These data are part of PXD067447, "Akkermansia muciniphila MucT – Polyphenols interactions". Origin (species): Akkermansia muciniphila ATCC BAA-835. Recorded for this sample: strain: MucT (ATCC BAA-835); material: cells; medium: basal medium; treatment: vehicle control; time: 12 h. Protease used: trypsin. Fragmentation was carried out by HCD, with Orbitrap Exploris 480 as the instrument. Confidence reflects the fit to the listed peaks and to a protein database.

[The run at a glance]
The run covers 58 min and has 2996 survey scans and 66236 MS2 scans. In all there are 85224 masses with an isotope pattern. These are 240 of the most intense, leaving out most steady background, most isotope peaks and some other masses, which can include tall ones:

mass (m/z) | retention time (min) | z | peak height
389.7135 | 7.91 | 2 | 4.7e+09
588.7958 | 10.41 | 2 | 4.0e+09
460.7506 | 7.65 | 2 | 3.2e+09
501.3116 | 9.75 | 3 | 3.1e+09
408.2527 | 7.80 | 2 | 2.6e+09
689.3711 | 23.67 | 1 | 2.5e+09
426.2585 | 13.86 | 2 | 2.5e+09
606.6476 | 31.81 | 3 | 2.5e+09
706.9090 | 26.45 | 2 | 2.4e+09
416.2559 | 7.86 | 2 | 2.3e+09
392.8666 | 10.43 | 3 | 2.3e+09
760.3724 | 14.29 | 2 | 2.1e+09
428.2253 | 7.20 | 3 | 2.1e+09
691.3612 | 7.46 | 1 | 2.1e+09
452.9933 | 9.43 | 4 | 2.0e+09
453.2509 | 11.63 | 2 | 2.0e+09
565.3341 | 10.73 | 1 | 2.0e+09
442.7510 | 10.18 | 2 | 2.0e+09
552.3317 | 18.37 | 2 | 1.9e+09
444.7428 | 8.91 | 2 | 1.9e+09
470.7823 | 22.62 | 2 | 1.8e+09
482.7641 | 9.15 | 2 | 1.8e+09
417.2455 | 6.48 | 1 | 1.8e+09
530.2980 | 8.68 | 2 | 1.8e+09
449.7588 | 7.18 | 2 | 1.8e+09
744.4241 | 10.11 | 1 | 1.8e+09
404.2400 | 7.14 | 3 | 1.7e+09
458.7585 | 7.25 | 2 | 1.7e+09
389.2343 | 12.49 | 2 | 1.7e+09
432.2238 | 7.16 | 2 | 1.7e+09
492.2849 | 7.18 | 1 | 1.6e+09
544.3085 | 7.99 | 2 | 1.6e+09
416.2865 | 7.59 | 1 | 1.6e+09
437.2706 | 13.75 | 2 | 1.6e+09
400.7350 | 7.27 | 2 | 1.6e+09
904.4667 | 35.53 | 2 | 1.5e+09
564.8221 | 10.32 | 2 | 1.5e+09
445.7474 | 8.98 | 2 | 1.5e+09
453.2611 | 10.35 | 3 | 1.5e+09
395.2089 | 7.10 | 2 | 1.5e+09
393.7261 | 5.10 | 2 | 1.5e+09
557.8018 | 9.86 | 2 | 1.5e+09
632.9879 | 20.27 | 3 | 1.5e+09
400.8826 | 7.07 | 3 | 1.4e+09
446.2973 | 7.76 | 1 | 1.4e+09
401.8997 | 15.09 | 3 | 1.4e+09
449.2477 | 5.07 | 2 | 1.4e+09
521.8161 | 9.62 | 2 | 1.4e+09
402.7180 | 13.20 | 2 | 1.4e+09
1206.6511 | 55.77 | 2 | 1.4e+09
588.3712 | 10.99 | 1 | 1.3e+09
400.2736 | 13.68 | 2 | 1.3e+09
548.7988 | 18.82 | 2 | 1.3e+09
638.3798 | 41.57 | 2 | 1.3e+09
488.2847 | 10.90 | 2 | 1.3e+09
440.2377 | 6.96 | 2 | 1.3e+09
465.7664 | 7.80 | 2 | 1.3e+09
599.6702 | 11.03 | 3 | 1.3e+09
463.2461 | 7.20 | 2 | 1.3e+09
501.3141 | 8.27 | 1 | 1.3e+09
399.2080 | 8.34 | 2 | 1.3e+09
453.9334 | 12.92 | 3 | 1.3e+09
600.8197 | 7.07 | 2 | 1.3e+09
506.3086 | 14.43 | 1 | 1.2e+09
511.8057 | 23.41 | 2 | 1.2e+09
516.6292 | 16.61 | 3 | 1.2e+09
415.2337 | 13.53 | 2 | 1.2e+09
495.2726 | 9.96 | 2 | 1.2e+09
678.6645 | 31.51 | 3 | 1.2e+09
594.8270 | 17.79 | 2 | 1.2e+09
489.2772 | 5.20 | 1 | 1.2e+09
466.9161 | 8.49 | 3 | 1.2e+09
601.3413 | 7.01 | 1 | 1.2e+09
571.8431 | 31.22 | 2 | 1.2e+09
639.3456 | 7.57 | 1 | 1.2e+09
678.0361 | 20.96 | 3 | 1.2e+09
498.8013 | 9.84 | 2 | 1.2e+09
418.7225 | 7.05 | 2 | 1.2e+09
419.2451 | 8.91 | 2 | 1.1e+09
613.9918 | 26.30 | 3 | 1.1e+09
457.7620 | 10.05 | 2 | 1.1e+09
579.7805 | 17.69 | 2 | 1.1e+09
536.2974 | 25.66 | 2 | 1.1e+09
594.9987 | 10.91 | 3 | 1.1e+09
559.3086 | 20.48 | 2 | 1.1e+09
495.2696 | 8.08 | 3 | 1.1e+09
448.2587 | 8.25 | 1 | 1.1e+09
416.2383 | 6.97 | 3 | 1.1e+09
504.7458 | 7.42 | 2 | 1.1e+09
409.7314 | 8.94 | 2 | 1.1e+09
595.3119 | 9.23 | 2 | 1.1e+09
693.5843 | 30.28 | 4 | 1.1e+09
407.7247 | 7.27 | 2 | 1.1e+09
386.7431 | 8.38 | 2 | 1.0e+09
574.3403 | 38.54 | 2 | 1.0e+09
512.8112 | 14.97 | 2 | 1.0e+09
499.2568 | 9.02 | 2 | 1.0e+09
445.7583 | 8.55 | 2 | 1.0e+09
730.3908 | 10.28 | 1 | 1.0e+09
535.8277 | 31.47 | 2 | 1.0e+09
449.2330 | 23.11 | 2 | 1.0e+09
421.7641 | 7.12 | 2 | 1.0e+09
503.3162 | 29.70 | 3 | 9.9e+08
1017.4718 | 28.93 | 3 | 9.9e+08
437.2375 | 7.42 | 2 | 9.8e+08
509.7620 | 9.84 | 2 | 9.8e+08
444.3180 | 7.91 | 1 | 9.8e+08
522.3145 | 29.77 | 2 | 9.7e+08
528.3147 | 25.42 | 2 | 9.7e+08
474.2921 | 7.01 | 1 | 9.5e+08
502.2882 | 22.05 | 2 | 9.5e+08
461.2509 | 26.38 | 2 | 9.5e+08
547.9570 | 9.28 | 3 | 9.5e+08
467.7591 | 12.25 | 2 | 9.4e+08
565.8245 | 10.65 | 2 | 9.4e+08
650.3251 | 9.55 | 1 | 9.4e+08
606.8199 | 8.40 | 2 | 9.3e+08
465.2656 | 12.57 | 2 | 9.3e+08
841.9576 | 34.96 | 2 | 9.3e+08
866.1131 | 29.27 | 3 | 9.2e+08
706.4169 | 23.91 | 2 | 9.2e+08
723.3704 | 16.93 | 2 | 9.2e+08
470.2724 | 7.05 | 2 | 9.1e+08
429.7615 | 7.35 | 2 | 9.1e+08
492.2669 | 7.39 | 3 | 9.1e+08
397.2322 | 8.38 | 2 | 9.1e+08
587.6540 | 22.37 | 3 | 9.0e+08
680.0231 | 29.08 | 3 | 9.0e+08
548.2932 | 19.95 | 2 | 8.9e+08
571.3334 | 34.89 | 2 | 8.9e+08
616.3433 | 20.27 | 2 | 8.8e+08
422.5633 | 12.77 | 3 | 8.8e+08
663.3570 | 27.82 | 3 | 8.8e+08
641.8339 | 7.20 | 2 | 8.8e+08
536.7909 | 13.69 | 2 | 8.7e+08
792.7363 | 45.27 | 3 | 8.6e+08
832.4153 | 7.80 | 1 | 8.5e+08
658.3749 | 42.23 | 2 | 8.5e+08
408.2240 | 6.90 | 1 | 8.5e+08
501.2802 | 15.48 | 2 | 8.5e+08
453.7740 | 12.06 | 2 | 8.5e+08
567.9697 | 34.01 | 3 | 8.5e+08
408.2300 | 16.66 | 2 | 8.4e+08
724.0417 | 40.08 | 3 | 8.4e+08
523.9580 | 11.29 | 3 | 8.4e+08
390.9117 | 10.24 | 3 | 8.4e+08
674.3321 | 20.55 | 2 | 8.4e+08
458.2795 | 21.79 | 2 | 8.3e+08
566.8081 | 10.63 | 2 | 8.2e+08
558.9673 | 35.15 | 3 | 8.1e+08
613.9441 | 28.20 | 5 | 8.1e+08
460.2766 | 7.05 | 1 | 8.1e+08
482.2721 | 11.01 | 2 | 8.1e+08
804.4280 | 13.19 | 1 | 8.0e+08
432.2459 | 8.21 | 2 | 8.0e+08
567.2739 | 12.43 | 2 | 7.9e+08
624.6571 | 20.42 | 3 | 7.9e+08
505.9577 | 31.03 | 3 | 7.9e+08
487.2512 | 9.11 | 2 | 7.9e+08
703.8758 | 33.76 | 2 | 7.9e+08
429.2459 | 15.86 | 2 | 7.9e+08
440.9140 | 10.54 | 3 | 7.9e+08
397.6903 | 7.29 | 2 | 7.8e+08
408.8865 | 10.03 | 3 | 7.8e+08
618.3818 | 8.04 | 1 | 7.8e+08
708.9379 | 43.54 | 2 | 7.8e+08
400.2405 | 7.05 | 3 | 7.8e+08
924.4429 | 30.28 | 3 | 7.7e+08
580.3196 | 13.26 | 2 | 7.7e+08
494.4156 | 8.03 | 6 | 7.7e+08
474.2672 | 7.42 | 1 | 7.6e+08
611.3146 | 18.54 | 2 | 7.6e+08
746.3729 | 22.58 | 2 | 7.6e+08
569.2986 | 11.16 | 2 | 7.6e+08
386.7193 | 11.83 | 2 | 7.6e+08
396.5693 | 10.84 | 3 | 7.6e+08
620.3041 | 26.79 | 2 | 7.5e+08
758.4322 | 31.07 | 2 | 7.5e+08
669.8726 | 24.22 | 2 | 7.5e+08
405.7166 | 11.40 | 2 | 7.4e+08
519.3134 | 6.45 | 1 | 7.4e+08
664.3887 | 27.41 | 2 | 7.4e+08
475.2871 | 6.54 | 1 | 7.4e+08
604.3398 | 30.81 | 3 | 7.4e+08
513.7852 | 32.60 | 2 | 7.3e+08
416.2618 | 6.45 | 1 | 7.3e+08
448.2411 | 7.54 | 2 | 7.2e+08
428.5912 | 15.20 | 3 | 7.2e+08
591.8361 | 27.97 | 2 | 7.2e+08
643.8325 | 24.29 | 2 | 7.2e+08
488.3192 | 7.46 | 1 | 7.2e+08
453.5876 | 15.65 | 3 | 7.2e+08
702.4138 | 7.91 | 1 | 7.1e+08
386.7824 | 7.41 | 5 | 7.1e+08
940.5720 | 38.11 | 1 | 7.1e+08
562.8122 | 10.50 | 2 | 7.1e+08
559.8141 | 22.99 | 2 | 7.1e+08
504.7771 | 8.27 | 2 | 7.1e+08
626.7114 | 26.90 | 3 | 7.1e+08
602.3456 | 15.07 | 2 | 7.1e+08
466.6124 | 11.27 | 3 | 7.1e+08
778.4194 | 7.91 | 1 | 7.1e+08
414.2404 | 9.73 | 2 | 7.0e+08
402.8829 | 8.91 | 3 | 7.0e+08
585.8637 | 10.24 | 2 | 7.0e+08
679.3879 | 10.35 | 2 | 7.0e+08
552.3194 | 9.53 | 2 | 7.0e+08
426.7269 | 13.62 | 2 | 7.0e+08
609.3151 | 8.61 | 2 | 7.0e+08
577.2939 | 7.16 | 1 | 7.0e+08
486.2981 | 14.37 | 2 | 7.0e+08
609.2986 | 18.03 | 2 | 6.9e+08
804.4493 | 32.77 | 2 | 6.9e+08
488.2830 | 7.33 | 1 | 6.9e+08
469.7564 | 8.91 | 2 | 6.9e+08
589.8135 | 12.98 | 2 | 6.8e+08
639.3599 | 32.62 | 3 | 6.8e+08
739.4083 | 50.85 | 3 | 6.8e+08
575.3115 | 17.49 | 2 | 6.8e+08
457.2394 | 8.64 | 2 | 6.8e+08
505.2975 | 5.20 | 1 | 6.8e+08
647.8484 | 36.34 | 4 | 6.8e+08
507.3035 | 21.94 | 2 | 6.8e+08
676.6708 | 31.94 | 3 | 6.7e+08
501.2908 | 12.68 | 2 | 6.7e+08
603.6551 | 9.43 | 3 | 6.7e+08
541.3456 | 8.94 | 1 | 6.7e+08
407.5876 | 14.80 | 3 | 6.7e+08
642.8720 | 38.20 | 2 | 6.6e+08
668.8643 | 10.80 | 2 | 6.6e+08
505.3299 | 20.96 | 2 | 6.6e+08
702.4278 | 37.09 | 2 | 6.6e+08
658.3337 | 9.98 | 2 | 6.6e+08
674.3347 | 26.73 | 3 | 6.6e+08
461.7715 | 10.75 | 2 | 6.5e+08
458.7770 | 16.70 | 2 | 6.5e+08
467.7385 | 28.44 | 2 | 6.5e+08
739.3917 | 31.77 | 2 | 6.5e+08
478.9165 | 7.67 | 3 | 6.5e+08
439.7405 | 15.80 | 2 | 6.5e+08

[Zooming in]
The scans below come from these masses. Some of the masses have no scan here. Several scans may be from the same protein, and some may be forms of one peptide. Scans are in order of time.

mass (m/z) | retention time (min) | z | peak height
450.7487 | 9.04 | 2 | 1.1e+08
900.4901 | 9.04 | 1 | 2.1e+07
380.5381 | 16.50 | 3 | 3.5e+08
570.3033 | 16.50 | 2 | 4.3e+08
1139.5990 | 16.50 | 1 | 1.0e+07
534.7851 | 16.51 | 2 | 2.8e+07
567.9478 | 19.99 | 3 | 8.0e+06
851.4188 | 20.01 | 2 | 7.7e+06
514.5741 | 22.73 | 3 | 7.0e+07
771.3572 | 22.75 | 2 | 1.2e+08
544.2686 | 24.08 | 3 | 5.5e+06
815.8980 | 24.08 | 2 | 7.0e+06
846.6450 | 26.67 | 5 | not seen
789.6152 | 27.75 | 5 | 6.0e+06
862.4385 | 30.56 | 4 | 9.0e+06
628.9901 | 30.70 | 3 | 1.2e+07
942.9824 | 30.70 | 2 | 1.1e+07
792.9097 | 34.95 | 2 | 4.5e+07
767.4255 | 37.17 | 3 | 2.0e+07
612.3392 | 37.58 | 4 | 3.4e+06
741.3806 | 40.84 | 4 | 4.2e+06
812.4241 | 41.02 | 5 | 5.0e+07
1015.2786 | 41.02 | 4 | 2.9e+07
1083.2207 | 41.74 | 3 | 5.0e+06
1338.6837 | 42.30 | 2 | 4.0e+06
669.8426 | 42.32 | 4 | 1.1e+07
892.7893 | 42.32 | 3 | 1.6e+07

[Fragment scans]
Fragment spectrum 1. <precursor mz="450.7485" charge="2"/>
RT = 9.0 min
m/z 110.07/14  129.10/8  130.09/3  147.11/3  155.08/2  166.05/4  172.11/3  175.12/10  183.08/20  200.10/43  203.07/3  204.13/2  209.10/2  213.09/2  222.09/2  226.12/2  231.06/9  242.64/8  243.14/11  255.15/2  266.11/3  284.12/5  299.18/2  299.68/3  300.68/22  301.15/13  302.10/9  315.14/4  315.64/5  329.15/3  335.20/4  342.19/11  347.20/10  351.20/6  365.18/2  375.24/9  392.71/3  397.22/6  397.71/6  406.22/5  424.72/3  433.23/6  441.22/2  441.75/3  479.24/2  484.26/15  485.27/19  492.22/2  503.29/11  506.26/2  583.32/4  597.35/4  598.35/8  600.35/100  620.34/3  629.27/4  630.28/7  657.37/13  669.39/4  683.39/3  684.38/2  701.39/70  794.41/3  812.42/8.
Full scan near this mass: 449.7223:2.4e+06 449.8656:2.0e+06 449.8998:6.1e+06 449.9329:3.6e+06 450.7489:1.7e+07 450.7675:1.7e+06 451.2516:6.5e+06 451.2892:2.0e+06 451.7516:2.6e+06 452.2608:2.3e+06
Top candidate: AQTPQSIR (0.99)
From: Succinate CoA transferase (Amuc_0206, B2UMA1)
Fragment matches: 172.11: a2, 175.12: y1, 183.08: b2-NH3, 200.10: b2, 226.12: int PQ, 284.12: b3-NH3, 300.68: y5++, 342.19: y6-H2O++, 351.20: y6++, 375.24: y3, 406.22: y7-H2O++, 441.75: prec-H2O++, 503.29: y4, 583.32: y5-NH3, 600.35: y5, 683.39: y6-H2O, 701.39: y6, 812.42: y7-NH3
Likely also present: GRDYHVINSTGK, 3+, precursor 449.57. Ions: 147.11: y1, 204.13: y2, 329.15: b3, 492.22: b4, 506.26: y5, 629.27: b5

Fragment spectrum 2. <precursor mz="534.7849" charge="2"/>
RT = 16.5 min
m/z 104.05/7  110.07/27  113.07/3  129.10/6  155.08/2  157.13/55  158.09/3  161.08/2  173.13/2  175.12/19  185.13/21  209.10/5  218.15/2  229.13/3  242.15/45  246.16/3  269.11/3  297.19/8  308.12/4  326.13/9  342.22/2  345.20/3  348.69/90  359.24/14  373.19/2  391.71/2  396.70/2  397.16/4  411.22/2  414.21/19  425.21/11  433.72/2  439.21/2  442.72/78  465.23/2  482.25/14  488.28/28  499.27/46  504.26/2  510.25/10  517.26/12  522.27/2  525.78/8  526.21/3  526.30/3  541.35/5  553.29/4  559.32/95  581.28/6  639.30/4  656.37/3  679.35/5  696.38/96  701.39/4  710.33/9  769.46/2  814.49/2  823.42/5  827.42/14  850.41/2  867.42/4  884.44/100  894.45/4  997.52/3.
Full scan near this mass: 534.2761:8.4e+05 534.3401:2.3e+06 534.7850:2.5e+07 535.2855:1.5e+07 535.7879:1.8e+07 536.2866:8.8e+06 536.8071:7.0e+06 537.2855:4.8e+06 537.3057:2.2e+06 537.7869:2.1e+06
Top candidate: ALGMHAELAR (0.99)
From: Succinate CoA transferase (Amuc_0206, B2UMA1)
Fragment matches: 104.05: Imm-M, 110.07: Imm-H, 157.13: a2, 158.09: y1-NH3, 175.12: y1, 185.13: b2, 209.10: int HA, 229.13: y2-NH3, 242.15: b3, 246.16: y2, 269.11: int MH, 326.13: int GMH, 345.20: a4, 348.69: y6++, 359.24: y3, 373.19: b4, 414.21: y7++, 433.72: y8-H2O++, 439.21: int LGMH, 442.72: y8++, 482.25: a5, 488.28: y4, 499.27: y9++, 510.25: b5, 525.78: prec-H2O++, 553.29: a6, 559.32: y5, 581.28: b6, 679.35: y6-NH3, 696.38: y6, 710.33: b7, 823.42: b8, 827.42: y7, 867.42: y8-NH3, 884.44: y8, 894.45: b9, 997.52: y9

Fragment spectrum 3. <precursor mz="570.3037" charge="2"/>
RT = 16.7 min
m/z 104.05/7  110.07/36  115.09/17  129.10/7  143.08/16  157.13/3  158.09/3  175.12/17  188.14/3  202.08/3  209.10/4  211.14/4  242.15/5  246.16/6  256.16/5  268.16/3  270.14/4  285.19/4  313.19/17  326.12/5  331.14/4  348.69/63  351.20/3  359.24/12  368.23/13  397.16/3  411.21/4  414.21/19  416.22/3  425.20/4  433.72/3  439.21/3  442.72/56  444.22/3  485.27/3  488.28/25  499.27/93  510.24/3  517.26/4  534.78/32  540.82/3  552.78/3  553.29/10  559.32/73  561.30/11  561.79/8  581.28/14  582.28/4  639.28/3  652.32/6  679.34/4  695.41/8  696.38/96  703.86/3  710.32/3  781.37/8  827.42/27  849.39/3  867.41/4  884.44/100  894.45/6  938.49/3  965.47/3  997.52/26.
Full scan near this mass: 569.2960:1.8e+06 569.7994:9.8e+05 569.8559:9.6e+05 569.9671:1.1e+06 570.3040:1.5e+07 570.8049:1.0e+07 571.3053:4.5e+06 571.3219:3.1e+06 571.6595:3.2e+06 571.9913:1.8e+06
Against scan 2, the neutral mass is about 71.04 Da heavier. The two peak together, so the shorter may have broken off the longer in the ion source. The peaks in common include that scan's y6, y6++, y7, y7++, y8, y8++, y9 and y9++. Shifted by that mass: that scan's b2 to 256.16 (b3 here), b3 to 313.19 (b4 here), b5 to 581.28 (b6 here), b6 to 652.32 (b7 here), b7 to 781.37 (b8 here).
Top candidate: AALGMHAELAR (0.99)
From: Succinate CoA transferase (Amuc_0206, B2UMA1)
Fragment matches: 104.05: Imm-M, 110.07: Imm-H, 115.09: a2, 143.08: b2, 158.09: y1-NH3, 175.12: y1, 209.10: int HA, 242.15: int ALG, 246.16: y2, 256.16: b3, 285.19: a4, 313.19: b4, 348.69: y6++, 359.24: y3, 397.16: int GMHA, 414.21: y7++, 433.72: y8-H2O++, 442.72: y8++, 488.28: y4, 499.27: y9++, 534.78: y10++, 553.29: a6, 559.32: y5, 561.30: prec-H2O++, 561.79: prec-NH3++, 581.28: b6, 652.32: b7, 679.34: y6-NH3, 696.38: y6, 781.37: b8, 827.42: y7, 867.41: y8-NH3, 884.44: y8, 894.45: b9, 997.52: y9

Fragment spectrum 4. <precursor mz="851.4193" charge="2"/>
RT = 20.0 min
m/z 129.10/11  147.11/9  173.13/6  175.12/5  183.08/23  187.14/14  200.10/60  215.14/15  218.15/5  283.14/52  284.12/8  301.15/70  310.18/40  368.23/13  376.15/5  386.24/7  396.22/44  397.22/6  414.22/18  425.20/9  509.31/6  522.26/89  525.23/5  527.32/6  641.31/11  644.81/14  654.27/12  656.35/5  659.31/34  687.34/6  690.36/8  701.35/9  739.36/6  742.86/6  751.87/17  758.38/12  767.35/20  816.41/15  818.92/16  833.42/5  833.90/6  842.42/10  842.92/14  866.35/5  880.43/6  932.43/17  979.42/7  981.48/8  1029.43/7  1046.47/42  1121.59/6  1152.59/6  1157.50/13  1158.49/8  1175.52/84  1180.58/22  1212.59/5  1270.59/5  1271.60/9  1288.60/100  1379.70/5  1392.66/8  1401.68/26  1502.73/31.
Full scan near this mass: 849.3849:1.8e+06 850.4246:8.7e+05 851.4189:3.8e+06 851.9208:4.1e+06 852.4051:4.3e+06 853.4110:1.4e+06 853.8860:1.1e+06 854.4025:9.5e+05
Top candidate: AQTIIENC(+71.04)VHPDYK (0.90)
From: Succinate CoA transferase (Amuc_0206, B2UMA1)
Fragment matches: 129.10: y1-H2O, 147.11: y1, 183.08: b2-NH3, 187.14: int TI-CO, 200.10: b2, 215.14: int TI, 283.14: b3-H2O, 301.15: b3, 310.18: y2, 376.15: int PDY, 396.22: b4-H2O, 425.20: y3, 509.31: b5-H2O, 522.26: y4, 527.32: b5, 641.31: y5-H2O, 644.81: y10++, 659.31: y5, 701.35: y11++, 742.86: y12-H2O++, 751.87: y12++, 758.38: y6, 842.42: prec-H2O++, 842.92: prec-H2O++ iso1, 932.43: y7, 1046.47: y8, 1152.59: a10, 1157.50: y9-H2O, 1158.49: y9-NH3, 1175.52: y9, 1180.58: b10, 1270.59: y10-H2O, 1288.60: y10, 1392.66: b12, 1401.68: y11, 1502.73: y12

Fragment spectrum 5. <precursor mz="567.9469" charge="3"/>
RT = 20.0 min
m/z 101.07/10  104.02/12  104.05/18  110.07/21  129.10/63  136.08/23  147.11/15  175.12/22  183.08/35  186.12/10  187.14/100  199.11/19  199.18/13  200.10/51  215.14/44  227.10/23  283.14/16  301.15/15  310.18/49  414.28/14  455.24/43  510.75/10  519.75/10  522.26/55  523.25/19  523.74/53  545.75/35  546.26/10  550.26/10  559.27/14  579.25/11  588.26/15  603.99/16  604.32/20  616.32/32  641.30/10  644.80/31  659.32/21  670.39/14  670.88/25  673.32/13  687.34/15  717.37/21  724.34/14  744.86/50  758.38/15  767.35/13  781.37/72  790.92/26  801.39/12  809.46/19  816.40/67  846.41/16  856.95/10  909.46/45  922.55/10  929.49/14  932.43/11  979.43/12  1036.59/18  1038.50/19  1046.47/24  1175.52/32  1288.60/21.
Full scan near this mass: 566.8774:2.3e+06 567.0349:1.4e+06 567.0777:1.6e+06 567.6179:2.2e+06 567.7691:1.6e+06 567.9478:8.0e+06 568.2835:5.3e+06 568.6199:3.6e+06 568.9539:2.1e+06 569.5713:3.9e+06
The same neutral mass as scan 4, in a different charge state and at about the same time. Shared peaks include that scan's y4, y5, y6, y7, y8, y9, y10 and y10++.
Top candidate: AQTIIENC(+71.04)VHPDYK (0.90)
From: Succinate CoA transferase (Amuc_0206, B2UMA1)
Fragment matches: 101.07: Imm-Q, 110.07: Imm-H, 129.10: y1-H2O, 136.08: Imm-Y, 147.11: y1, 183.08: b2-NH3, 200.10: b2, 283.14: b3-H2O, 301.15: b3, 310.18: y2, 522.26: y4, 523.74: y8++, 579.25: y9-H2O++, 588.26: y9++, 641.30: y5-H2O, 644.80: y10++, 659.32: y5, 758.38: y6, 932.43: y7, 1046.47: y8, 1175.52: y9, 1288.60: y10

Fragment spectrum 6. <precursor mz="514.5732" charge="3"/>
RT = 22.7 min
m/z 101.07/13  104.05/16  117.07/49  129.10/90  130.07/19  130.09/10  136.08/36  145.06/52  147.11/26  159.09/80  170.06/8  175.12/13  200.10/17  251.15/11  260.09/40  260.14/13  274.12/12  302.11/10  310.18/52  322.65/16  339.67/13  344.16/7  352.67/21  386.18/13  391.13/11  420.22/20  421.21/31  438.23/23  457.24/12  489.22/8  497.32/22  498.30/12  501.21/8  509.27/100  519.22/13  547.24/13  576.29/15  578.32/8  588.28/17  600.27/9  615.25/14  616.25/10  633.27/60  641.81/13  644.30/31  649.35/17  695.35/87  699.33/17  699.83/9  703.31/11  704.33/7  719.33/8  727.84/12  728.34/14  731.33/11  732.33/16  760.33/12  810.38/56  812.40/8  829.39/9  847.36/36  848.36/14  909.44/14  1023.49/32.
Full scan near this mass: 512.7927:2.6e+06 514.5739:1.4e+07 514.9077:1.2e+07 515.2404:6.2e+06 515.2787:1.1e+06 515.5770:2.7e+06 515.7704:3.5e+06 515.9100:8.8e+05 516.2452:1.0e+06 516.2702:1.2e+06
Top candidate: SGDMKNVDWAQYK (0.99)
From: Succinate CoA transferase (Amuc_0206, B2UMA1)
Fragment matches: 101.07: Imm-Q, 104.05: Imm-M, 117.07: a2, 129.10: y1-H2O, 130.09: y1-NH3, 136.08: Imm-Y, 145.06: b2, 147.11: y1, 159.09: Imm-W, 200.10: int AQ, 260.09: b3, 260.14: int MK, 274.12: int DW-CO, 302.11: int DW, 310.18: y2, 339.67: y5-NH3++, 386.18: int WAQ, 391.13: b4, 420.22: y3-H2O, 421.21: y3-NH3, 438.23: y3, 457.24: int KNVD, 501.21: b5-H2O, 509.27: y4, 519.22: b5, 576.29: y9++, 615.25: b6-H2O, 633.27: b6, 641.81: y10++, 695.35: y5, 699.33: y11++, 719.33: y12-NH3++, 727.84: y12++, 728.34: y12++ iso1, 732.33: b7, 810.38: y6, 847.36: b8, 909.44: y7, 1023.49: y8

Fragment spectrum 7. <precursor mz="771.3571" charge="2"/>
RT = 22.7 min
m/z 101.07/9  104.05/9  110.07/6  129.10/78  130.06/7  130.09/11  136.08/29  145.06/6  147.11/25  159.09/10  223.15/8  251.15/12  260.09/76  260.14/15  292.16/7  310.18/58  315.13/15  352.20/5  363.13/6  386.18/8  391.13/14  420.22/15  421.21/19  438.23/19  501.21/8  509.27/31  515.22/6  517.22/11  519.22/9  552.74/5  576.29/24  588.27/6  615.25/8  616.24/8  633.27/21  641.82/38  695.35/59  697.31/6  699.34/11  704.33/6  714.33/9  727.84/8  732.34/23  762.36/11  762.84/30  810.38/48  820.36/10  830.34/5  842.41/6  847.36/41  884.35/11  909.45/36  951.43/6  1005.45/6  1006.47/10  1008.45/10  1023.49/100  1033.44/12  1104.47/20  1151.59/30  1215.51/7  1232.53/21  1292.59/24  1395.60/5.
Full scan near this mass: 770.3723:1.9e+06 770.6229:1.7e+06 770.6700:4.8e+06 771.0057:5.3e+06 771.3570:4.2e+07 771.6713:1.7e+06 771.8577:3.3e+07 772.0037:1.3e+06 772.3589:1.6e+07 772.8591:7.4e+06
The same neutral mass as scan 6, in a different charge state and at about the same time. Recurring here: scan 6's y5, y6, y7, y8, y9++, y10++, y11++ and y12++.
Top candidate: SGDMKNVDWAQYK (0.99)
From: Succinate CoA transferase (Amuc_0206, B2UMA1)
Fragment matches: 101.07: Imm-Q, 104.05: Imm-M, 129.10: y1-H2O, 130.09: y1-NH3, 136.08: Imm-Y, 145.06: b2, 147.11: y1, 159.09: Imm-W, 260.09: b3, 260.14: int MK, 292.16: y2-H2O, 310.18: y2, 363.13: a4, 386.18: int WAQ, 391.13: b4, 420.22: y3-H2O, 421.21: y3-NH3, 438.23: y3, 501.21: b5-H2O, 509.27: y4, 515.22: int NVDW, 517.22: b9++, 519.22: b5, 552.74: b10++, 576.29: y9++, 615.25: b6-H2O, 616.24: b6-NH3, 633.27: b6, 641.82: y10++, 695.35: y5, 699.34: y11++, 704.33: a7, 727.84: y12++, 732.34: b7, 762.36: prec-H2O++, 762.84: prec-NH3++, 810.38: y6, 830.34: b8-NH3, 847.36: b8, 909.45: y7, 1005.45: a9, 1006.47: y8-NH3, 1023.49: y8, 1033.44: b9, 1104.47: b10, 1151.59: y9, 1215.51: b11-NH3, 1232.53: b11, 1395.60: b12

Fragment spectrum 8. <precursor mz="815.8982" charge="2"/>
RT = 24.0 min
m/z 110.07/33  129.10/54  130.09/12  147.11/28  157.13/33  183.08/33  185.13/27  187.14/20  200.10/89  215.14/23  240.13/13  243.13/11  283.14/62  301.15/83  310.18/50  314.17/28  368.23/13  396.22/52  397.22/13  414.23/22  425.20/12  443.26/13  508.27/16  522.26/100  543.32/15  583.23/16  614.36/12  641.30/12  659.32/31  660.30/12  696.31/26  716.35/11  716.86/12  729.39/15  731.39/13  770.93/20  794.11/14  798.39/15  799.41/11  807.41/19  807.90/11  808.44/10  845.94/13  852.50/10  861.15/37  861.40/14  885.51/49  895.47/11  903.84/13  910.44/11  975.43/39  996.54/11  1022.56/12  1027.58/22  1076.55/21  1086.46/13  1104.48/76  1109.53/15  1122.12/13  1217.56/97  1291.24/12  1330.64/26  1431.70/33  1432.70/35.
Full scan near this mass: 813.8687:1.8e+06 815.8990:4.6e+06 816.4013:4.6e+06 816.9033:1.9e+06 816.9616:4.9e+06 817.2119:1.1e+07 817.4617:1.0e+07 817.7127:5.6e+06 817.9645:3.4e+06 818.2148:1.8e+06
Against scan 5, the neutral mass is about 71.04 Da lighter. Recurring here: that scan's b2, b3, y1, y2, y4 and y5. Moved by the same mass: scan 5's y7 to 861.40, y8 to 975.43, y9 to 1104.48, y10 to 1217.56.
Top candidate: AQTIIENCVHPDYK (0.99)
From: Succinate CoA transferase (Amuc_0206, B2UMA1)
Fragment matches: 110.07: Imm-H, 129.10: y1-H2O, 130.09: y1-NH3, 147.11: y1, 183.08: b2-NH3, 187.14: int TI-CO, 200.10: b2, 215.14: int TI, 243.13: int IE, 283.14: b3-H2O, 301.15: b3, 310.18: y2, 396.22: b4-H2O, 414.23: b4, 425.20: y3, 522.26: y4, 641.30: y5-H2O, 659.32: y5, 716.35: y12++, 861.40: y7, 975.43: y8, 1086.46: y9-H2O, 1104.48: y9, 1109.53: b10, 1217.56: y10, 1330.64: y11, 1431.70: y12, 1432.70: y12 iso1

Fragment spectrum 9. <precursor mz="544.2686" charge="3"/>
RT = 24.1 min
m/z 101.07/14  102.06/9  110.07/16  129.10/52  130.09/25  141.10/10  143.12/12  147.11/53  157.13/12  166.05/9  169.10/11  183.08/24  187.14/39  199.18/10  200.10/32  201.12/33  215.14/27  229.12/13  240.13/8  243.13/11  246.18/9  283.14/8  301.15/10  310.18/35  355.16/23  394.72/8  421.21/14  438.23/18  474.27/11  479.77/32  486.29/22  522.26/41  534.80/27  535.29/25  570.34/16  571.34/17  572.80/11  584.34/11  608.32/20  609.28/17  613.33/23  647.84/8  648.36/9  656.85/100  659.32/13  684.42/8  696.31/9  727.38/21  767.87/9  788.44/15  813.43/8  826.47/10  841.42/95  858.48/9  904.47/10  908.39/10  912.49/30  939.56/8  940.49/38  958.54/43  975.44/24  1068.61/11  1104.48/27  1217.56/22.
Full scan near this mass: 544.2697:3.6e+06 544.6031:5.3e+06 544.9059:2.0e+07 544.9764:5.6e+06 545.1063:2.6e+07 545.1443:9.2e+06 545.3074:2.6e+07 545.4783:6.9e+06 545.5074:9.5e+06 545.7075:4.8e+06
The same neutral mass as scan 8, at another charge and at about the same time. Recurring here: scan 8's b3, y1, y2, y4, y5, y8, y9 and y10.
Top candidate: AQTIIENCVHPDYK (0.99)
From: Succinate CoA transferase (Amuc_0206, B2UMA1)
Fragment matches: 101.07: Imm-Q, 102.06: Imm-E, 110.07: Imm-H, 129.10: y1-H2O, 130.09: y1-NH3, 147.11: y1, 183.08: b2-NH3, 200.10: b2, 283.14: b3-H2O, 301.15: b3, 310.18: y2, 522.26: y4, 609.28: y10++, 659.32: y5, 975.44: y8, 1104.48: y9, 1217.56: y10

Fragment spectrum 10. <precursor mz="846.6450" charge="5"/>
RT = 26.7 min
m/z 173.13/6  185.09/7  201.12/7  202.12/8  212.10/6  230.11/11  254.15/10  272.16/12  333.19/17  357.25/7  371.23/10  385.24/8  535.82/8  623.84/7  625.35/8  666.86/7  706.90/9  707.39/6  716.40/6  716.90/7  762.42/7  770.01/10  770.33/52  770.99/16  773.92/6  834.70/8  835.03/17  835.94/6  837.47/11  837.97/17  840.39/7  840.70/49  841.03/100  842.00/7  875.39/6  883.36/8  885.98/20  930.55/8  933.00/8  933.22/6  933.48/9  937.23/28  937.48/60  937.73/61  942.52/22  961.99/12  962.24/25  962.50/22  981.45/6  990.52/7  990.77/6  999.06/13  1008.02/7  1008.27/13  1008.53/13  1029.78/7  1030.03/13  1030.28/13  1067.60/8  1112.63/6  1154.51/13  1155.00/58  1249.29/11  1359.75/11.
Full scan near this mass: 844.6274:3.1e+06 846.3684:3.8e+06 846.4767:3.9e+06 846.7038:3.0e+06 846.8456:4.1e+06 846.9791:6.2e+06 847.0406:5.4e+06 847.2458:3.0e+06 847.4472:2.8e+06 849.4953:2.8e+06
Top candidate: ISAIVPMVSHHDHTEHDVNIIITEQGVADLRGKSPKER (0.90)
From: Succinate CoA transferase (Amuc_0206, B2UMA1)
Fragment matches: 173.13: a2, 201.12: b2, 254.15: b3-H2O, 272.16: b3, 357.25: a4, 385.24: b4, 535.82: y9++, 706.90: y13++, 762.42: y14-NH3++, 885.98: y16++, 942.52: y17++, 999.06: y18++, 1112.63: y20++, 1249.29: y33+++

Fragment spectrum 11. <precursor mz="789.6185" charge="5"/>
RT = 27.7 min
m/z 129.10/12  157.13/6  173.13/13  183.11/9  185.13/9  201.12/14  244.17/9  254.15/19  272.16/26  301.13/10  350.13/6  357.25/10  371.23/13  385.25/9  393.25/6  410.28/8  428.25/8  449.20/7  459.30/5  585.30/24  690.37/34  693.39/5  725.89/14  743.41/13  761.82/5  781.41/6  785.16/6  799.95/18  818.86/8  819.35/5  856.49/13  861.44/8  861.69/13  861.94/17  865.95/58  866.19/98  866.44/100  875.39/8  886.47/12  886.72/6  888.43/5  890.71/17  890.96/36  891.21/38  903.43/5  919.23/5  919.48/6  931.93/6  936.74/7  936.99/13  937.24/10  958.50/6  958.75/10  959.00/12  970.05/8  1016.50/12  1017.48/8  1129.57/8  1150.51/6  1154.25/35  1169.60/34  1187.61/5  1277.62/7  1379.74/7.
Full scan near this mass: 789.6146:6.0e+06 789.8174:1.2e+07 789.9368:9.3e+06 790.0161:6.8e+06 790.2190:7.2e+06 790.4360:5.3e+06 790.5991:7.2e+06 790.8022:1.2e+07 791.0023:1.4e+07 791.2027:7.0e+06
Relative to scan 10, the neutral mass is about 285.13 Da lighter. The peaks in common include that scan's b2, b3 and b4. Moved by the same mass, divided by the ion's charge: that scan's y9++ to 393.25 (y7++ here), y16++ to 743.41 (y14++ here), y17++ to 799.95 (y15++ here), y18++ to 856.49 (y16++ here), y20++ to 970.05 (y18++ here).
Top candidate: ISAIVPMVSHHDHTEHDVNIIITEQGVADLRGKSPK (0.90)
From: Succinate CoA transferase (Amuc_0206, B2UMA1)
Fragment matches: 129.10: y1-H2O, 173.13: a2, 183.11: b2-H2O, 201.12: b2, 244.17: y2, 254.15: b3-H2O, 272.16: b3, 357.25: a4, 371.23: int SAIV, 385.25: b4, 393.25: y7++, 459.30: y4, 743.41: y14++, 799.95: y15++, 856.49: y16++, 886.47: y24+++, 970.05: y18++, 1154.25: y31+++

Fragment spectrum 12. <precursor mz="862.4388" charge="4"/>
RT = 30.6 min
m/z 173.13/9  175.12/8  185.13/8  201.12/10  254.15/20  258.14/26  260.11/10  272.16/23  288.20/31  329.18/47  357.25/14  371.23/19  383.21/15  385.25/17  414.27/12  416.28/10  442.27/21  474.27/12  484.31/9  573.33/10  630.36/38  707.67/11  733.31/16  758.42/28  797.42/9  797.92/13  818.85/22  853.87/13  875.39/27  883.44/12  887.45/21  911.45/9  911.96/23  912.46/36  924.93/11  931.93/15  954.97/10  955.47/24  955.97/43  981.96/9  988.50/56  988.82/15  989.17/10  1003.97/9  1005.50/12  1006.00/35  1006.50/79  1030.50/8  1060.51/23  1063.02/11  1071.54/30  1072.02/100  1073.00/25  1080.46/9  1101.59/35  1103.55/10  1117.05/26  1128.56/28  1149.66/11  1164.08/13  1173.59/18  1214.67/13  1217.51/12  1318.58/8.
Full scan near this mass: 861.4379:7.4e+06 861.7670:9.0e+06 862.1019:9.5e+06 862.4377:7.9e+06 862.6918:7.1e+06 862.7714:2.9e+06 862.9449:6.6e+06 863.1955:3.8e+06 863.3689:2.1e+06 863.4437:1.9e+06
Against scan 11, this peptide measures about 497.33 Da lighter. The peaks in common include scan 11's b2, b3 and b4.
Top candidate: ISAIVPMVSHHDHTEHDVNIIITEQGVADLR (0.90)
From: Succinate CoA transferase (Amuc_0206, B2UMA1)
Fragment matches: 173.13: a2, 175.12: y1, 201.12: b2, 254.15: b3-H2O, 272.16: b3, 288.20: y2, 357.25: a4, 371.23: int SAIV, 385.25: b4, 474.27: y4, 484.31: b5, 573.33: y5, 630.36: y6, 758.42: y7, 887.45: y8, 912.46: y24+++, 988.50: y9, 1060.51: b19++, 1071.54: y19-H2O++, 1101.59: y10, 1117.05: b20++, 1173.59: b21++, 1214.67: y11
Likely also present: SGIAIMTSGGDAAGMNPAIKAAVDHAR, 3+, precursor 861.43. Ions: 258.14: b3, 329.18: b4, 383.21: y3, 442.27: b5

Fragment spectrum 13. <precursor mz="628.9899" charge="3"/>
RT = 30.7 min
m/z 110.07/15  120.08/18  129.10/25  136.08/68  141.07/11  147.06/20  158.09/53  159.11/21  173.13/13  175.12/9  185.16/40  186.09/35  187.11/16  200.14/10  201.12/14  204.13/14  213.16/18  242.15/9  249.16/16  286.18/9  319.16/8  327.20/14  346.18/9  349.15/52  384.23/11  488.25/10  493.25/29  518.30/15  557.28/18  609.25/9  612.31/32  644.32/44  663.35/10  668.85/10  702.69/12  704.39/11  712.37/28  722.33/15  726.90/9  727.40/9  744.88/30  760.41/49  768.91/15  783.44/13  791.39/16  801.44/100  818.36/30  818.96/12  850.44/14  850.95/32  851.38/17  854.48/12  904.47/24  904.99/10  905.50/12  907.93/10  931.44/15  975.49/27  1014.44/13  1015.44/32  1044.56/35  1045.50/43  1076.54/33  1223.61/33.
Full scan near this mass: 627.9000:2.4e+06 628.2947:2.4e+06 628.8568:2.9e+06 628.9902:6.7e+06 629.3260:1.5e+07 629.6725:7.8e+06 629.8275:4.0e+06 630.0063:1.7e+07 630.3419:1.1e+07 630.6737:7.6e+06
Top candidate: NAYISIFTC(+71.04)PSVAKDGK (0.90)
From: Succinate CoA transferase (Amuc_0206, B2UMA1)
Fragment matches: 120.08: Imm-F, 129.10: y1-H2O, 136.08: Imm-Y, 158.09: a2, 173.13: int IS-CO, 186.09: b2, 187.11: y2-NH3, 200.14: int AK, 201.12: int IS, 204.13: y2, 319.16: y3, 349.15: b3, 488.25: y9++, 518.30: y5, 612.31: y11++, 668.85: y12++, 704.39: y7, 712.37: y13++, 768.91: y14++, 783.44: y8-H2O, 801.44: y8, 850.44: y15++, 975.49: y9, 1076.54: y10, 1223.61: y11

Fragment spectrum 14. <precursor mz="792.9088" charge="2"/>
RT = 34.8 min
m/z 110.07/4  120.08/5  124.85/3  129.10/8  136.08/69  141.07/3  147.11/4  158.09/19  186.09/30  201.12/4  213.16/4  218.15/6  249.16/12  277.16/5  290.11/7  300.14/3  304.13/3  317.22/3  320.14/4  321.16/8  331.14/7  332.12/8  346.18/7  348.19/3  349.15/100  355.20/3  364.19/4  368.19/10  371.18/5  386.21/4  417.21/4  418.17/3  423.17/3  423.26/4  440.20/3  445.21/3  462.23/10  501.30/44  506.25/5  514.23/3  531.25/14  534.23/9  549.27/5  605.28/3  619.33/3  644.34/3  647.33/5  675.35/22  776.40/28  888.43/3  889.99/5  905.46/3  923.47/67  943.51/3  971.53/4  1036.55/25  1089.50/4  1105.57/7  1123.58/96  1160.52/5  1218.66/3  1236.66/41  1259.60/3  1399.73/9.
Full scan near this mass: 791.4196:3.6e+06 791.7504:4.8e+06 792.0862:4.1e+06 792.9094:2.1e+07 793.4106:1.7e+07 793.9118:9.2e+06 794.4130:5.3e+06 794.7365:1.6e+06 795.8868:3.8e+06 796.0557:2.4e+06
Compared with scan 13, this peptide measures about 300.14 Da lighter. Shared peaks include that scan's b2 and b3. Moved by the same mass: scan 13's y5 to 218.15 (y2 here), y8 to 501.30 (y5 here), y9 to 675.35 (y6 here), y10 to 776.40 (y7 here), y11 to 923.47 (y8 here).
Top candidate: NAYISIFTC(+71.04)PSVAK (0.90)
From: Succinate CoA transferase (Amuc_0206, B2UMA1)
Fragment matches: 120.08: Imm-F, 129.10: y1-H2O, 136.08: Imm-Y, 147.11: y1, 158.09: a2, 186.09: b2, 201.12: y2-NH3, 218.15: y2, 249.16: int YI-CO, 277.16: int YI, 317.22: y3, 321.16: a3, 331.14: b3-H2O, 332.12: b3-NH3, 346.18: int YIS-H2O, 348.19: int AYI, 349.15: b3, 355.20: int PSVA, 364.19: int YIS, 423.17: int FTC(+71.04), 445.21: b4-NH3, 462.23: b4, 501.30: y5, 531.25: b5-H2O, 549.27: b5, 644.34: b6-H2O, 675.35: y6, 776.40: y7, 905.46: y8-H2O, 923.47: y8, 1036.55: y9, 1105.57: y10-H2O, 1123.58: y10, 1218.66: y11-H2O, 1236.66: y11, 1399.73: y12

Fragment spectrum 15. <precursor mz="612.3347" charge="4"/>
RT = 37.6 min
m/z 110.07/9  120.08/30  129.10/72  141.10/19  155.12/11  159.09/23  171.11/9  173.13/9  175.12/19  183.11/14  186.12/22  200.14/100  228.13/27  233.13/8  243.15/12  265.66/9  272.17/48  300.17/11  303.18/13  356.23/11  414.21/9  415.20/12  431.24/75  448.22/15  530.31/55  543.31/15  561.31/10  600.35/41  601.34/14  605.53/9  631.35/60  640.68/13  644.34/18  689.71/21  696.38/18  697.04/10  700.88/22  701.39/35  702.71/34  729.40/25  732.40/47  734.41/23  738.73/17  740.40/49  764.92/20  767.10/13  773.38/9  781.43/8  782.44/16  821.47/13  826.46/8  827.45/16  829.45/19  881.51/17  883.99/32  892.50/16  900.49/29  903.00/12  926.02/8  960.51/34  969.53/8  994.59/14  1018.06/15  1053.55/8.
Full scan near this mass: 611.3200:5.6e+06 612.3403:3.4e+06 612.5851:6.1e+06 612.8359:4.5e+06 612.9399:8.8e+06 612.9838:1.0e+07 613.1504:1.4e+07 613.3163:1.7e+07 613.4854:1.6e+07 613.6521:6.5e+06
Compared with scan 1, this peptide measures about 1545.83 Da heavier. Shared peaks include scan 1's y1, y5 and y6.
Top candidate: NILWDYLKLSDGKAQTPQSIR (0.99)
From: Succinate CoA transferase (Amuc_0206, B2UMA1)
Fragment matches: 159.09: Imm-W, 175.12: y1, 200.14: a2, 228.13: b2, 243.15: y4-H2O++, 415.20: int LWD, 543.31: y10++, 600.35: y5, 640.68: y17+++, 644.34: y12++, 700.88: y13++, 701.39: y6, 702.71: y18+++, 740.40: y19+++, 764.92: y14++, 821.47: y15++, 829.45: y7, 900.49: y8, 903.00: y16++, 960.51: y17++, 1053.55: y18++

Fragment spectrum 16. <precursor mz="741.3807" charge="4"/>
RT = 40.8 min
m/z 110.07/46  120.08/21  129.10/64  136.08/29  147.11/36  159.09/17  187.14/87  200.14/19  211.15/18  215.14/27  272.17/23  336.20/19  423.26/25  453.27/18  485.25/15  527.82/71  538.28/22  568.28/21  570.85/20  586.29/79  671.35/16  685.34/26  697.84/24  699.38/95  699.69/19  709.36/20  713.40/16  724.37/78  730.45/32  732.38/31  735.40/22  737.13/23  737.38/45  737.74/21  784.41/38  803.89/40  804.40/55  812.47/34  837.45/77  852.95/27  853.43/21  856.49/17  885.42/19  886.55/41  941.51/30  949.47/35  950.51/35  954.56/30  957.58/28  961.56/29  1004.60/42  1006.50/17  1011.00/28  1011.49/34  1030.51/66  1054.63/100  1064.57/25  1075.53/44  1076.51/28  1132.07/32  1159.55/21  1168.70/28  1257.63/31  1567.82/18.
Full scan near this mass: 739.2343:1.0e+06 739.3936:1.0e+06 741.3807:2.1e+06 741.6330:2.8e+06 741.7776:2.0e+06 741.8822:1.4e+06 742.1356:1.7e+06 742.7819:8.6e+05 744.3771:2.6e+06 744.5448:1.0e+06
Top candidate: ERAQTIIENCVHPDYKNILWDYLK selected as M+1 (0.99)
From: Succinate CoA transferase (Amuc_0206, B2UMA1)
Fragment matches: 110.07: Imm-H, 129.10: y1-H2O, 136.08: Imm-Y, 147.11: y1, 159.09: Imm-W, 187.14: int TI-CO, 215.14: int TI, 423.26: y3, 485.25: b4, 538.28: y4, 568.28: b5-H2O, 586.29: b5, 697.84: b12++, 699.38: b6, 724.37: y5, 784.41: y12++, 803.89: b14++, 812.47: b7, 837.45: y6, 852.95: y13++, 885.42: b15++, 941.51: b8, 949.47: b16++, 1006.50: b17++, 1011.00: y16++, 1064.57: y8, 1075.53: y17++, 1132.07: y18++, 1257.63: b11, 1567.82: y12

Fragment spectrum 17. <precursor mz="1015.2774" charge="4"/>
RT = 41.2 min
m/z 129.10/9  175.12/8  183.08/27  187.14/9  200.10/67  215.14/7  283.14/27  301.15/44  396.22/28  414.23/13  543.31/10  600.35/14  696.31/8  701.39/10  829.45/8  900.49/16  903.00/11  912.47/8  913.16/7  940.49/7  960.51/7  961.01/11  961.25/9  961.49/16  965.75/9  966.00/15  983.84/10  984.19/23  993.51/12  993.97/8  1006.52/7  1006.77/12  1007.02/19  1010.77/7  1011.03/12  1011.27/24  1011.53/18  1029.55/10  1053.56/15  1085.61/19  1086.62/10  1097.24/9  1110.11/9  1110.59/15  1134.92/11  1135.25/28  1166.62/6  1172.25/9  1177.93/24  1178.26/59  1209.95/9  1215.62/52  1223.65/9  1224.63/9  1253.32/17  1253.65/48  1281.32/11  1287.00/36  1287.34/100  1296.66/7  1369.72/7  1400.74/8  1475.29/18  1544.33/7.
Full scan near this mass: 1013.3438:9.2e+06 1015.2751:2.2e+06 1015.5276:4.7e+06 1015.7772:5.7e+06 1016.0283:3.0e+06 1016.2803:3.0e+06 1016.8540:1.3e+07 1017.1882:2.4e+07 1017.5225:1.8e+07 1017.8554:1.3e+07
Relative to scan 15, the neutral mass is about 1611.77 Da heavier. Recurring here: that scan's y5, y6, y7, y8, y10++, y16++, y17++ and y18++. Shifted by that mass, divided by the ion's charge: scan 15's y17+++ to 1177.93 (y30+++ here).
Top candidate: AQTIIENCVHPDYKNILWDYLKLSDGKAQTPQSIR (0.99)
From: Succinate CoA transferase (Amuc_0206, B2UMA1)
Fragment matches: 175.12: y1, 183.08: b2-NH3, 187.14: int TI-CO, 200.10: b2, 215.14: int TI, 283.14: b3-H2O, 301.15: b3, 396.22: b4-H2O, 414.23: b4, 543.31: y10++, 600.35: y5, 701.39: y6, 829.45: y7, 900.49: y8, 903.00: y16++, 913.16: y23+++, 960.51: y17++, 961.01: y17++ iso1, 983.84: y25+++, 1010.77: prec-H2O++++, 1011.03: prec-NH3++++, 1011.27: prec-NH3++++ iso1, 1011.53: prec-NH3++++ iso2, 1029.55: y26+++, 1053.56: y18++, 1085.61: y10, 1110.11: y19++, 1134.92: y29+++, 1135.25: y29+++ iso1, 1166.62: y20++, 1177.93: y30+++, 1178.26: y30+++ iso1, 1215.62: y31+++, 1223.65: y21++, 1253.32: y32+++, 1253.65: y32+++ iso1, 1287.00: y33+++, 1287.34: y33+++ iso1, 1400.74: y13, 1475.29: y25++

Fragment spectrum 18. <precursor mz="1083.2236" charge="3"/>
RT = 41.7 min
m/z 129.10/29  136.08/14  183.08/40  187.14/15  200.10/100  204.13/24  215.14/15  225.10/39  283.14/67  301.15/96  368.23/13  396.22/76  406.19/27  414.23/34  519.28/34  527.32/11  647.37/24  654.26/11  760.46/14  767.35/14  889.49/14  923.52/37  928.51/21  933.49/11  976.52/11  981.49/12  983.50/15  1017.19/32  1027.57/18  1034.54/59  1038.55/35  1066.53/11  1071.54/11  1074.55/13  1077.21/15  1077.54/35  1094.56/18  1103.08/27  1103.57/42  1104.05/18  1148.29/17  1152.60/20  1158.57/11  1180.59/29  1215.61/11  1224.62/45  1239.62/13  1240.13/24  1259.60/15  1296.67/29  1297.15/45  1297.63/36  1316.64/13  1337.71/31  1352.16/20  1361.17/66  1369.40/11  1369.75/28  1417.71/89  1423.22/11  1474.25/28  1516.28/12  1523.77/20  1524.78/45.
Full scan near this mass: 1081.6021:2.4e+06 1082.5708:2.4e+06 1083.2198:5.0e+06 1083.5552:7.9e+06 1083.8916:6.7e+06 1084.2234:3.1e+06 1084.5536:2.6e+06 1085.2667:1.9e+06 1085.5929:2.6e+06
Relative to scan 4, the neutral mass is about 1545.82 Da heavier. Shared peaks include scan 4's b2, b3, b5 and b10. Moved by the same mass, divided by the ion's charge: that scan's y10++ to 1417.71 (y23++ here), y11++ to 1474.25 (y24++ here), y12++ to 1524.78 (y25++ here).
Top candidate: AQTIIENC(+71.04)VHPDYKNILWDYLKLSDGK (0.90)
From: Succinate CoA transferase (Amuc_0206, B2UMA1)
Fragment matches: 129.10: y1-H2O, 136.08: Imm-Y, 183.08: b2-NH3, 187.14: int TI-CO, 200.10: b2, 204.13: y2, 215.14: int TI, 283.14: b3-H2O, 301.15: b3, 396.22: b4-H2O, 406.19: y4, 414.23: b4, 519.28: y5, 527.32: b5, 647.37: y6, 760.46: y7, 923.52: y8, 928.51: y15++, 1034.54: y17++, 1038.55: y9, 1077.21: prec-H2O+++, 1077.54: prec-NH3+++, 1094.56: y18-NH3++, 1103.08: y18++, 1152.60: y19++, 1180.59: b10, 1224.62: y10, 1239.62: y20++, 1240.13: y20++ iso1, 1296.67: y21++, 1337.71: y11, 1352.16: y22-H2O++, 1361.17: y22++, 1417.71: y23++, 1474.25: y24++, 1516.28: y25-NH3++, 1524.78: y25++

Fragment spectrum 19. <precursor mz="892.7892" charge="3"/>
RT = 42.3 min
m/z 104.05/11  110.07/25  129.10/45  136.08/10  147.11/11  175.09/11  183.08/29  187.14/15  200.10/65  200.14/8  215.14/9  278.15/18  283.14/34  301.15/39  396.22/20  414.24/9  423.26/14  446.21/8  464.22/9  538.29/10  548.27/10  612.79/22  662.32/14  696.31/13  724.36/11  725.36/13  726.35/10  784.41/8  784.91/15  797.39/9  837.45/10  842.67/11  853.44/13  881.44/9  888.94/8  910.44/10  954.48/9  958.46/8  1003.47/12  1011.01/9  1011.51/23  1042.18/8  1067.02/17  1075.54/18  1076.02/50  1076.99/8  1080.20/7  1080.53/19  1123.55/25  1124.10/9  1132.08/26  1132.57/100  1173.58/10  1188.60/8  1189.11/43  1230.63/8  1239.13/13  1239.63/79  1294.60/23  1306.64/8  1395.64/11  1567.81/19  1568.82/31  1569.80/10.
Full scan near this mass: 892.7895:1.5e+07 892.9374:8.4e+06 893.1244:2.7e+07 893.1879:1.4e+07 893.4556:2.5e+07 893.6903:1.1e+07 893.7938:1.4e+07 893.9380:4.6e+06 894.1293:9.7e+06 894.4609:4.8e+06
Compared with scan 9, the neutral mass is about 1045.56 Da heavier. The peaks in common include that scan's b2, b3 and y1. Shifted by that mass: that scan's y4 to 1567.81 (y12 here).
Top candidate: AQTIIENCVHPDYKNILWDYLK (0.99)
From: Succinate CoA transferase (Amuc_0206, B2UMA1)
Fragment matches: 110.07: Imm-H, 129.10: y1-H2O, 136.08: Imm-Y, 147.11: y1, 183.08: b2-NH3, 200.10: b2, 283.14: b3-H2O, 301.15: b3, 396.22: b4-H2O, 414.24: b4, 423.26: y3, 538.29: y4, 724.36: y5, 784.41: y12++, 784.91: y12++ iso1, 837.45: y6, 954.48: b9-H2O, 1011.01: y16++, 1067.02: y17-NH3++, 1075.54: y17++, 1123.55: y18-NH3++, 1188.60: y19++, 1230.63: y20-NH3++, 1239.13: y20++, 1567.81: y12, 1568.82: y12 iso1
Likely also present: MAKDVDNALHEVIQTWGHKTPEEAAAYVADMK, 4+, precursor 892.94. Ions: 278.15: y2, 464.22: y4, 726.35: y6, 797.39: y7, 958.46: b9, 1294.60: y12, 1395.64: y13

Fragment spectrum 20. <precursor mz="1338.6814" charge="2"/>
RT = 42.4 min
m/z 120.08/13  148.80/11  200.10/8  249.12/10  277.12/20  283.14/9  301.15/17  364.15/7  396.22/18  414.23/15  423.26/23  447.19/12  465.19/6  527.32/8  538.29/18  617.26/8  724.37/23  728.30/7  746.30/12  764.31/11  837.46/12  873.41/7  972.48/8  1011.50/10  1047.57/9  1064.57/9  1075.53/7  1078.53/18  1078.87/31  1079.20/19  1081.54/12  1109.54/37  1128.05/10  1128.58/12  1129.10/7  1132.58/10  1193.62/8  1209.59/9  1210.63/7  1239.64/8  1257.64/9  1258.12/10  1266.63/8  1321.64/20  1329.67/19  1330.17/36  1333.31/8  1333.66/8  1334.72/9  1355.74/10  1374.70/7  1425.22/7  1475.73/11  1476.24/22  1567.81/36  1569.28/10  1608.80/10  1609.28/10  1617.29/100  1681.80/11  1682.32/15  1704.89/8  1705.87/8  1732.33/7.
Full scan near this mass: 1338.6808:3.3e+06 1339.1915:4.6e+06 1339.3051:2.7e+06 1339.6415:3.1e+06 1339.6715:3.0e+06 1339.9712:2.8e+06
The same neutral mass as scan 19, at another charge and at about the same time. Recurring here: that scan's b3, b4, y3, y4, y5, y6, y12 and y17++.
Top candidate: AQTIIENCVHPDYKNILWDYLK (0.99)
From: Succinate CoA transferase (Amuc_0206, B2UMA1)
Fragment matches: 200.10: b2, 283.14: b3-H2O, 301.15: b3, 396.22: b4-H2O, 414.23: b4, 423.26: y3, 527.32: b5, 538.29: y4, 724.37: y5, 837.46: y6, 873.41: b8, 972.48: b9, 1047.57: y8-NH3, 1064.57: y8, 1075.53: y17++, 1081.54: a10, 1109.54: b10, 1321.64: b12, 1329.67: prec-H2O++, 1330.17: prec-NH3++, 1355.74: y10, 1567.81: y12, 1704.89: y13

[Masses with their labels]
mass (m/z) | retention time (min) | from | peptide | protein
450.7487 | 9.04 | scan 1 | AQTPQSIR | Succinate CoA transferase (B2UMA1)
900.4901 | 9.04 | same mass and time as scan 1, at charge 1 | AQTPQSIR | Succinate CoA transferase (B2UMA1)
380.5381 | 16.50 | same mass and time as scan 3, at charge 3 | AALGMHAELAR | Succinate CoA transferase (B2UMA1)
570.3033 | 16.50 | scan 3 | AALGMHAELAR | Succinate CoA transferase (B2UMA1)
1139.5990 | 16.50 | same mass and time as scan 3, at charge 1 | AALGMHAELAR | Succinate CoA transferase (B2UMA1)
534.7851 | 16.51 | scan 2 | ALGMHAELAR | Succinate CoA transferase (B2UMA1)
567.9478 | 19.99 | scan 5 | AQTIIENC(+71.04)VHPDYK | Succinate CoA transferase (B2UMA1)
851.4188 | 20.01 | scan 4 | AQTIIENC(+71.04)VHPDYK | Succinate CoA transferase (B2UMA1)
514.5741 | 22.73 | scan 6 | SGDMKNVDWAQYK | Succinate CoA transferase (B2UMA1)
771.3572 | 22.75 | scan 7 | SGDMKNVDWAQYK | Succinate CoA transferase (B2UMA1)
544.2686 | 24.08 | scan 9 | AQTIIENCVHPDYK | Succinate CoA transferase (B2UMA1)
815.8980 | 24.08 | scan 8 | AQTIIENCVHPDYK | Succinate CoA transferase (B2UMA1)
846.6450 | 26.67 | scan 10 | ISAIVPMVSHHDHTEHDVNIIITEQGVADLRGKSPKER | Succinate CoA transferase (B2UMA1)
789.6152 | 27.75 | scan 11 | ISAIVPMVSHHDHTEHDVNIIITEQGVADLRGKSPK | Succinate CoA transferase (B2UMA1)
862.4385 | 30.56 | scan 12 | ISAIVPMVSHHDHTEHDVNIIITEQGVADLR | Succinate CoA transferase (B2UMA1)
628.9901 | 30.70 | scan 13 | NAYISIFTC(+71.04)PSVAKDGK | Succinate CoA transferase (B2UMA1)
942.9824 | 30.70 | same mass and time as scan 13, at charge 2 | NAYISIFTC(+71.04)PSVAKDGK | Succinate CoA transferase (B2UMA1)
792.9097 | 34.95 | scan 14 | NAYISIFTC(+71.04)PSVAK | Succinate CoA transferase (B2UMA1)
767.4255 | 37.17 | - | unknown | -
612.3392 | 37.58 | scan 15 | NILWDYLKLSDGKAQTPQSIR | Succinate CoA transferase (B2UMA1)
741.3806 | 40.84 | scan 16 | ERAQTIIENCVHPDYKNILWDYLK selected as M+1 | Succinate CoA transferase (B2UMA1)
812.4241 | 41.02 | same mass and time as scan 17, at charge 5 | AQTIIENCVHPDYKNILWDYLKLSDGKAQTPQSIR | Succinate CoA transferase (B2UMA1)
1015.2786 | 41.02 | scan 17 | AQTIIENCVHPDYKNILWDYLKLSDGKAQTPQSIR | Succinate CoA transferase (B2UMA1)
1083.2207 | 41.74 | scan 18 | AQTIIENC(+71.04)VHPDYKNILWDYLKLSDGK | Succinate CoA transferase (B2UMA1)
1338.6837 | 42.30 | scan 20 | AQTIIENCVHPDYKNILWDYLK | Succinate CoA transferase (B2UMA1)
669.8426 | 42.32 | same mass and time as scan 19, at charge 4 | AQTIIENCVHPDYKNILWDYLK | Succinate CoA transferase (B2UMA1)
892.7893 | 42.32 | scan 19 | AQTIIENCVHPDYKNILWDYLK | Succinate CoA transferase (B2UMA1)

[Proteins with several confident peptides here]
- Scans 1, 2, 3, 4, 5, 6, 7, 8, 9, 10, 11, 12, 13, 14, 15, 16, 17, 18, 19 and 20: 15 peptides of Succinate CoA transferase (Amuc_0206, B2UMA1). These scans cover residues 385-498 of its 498 residues.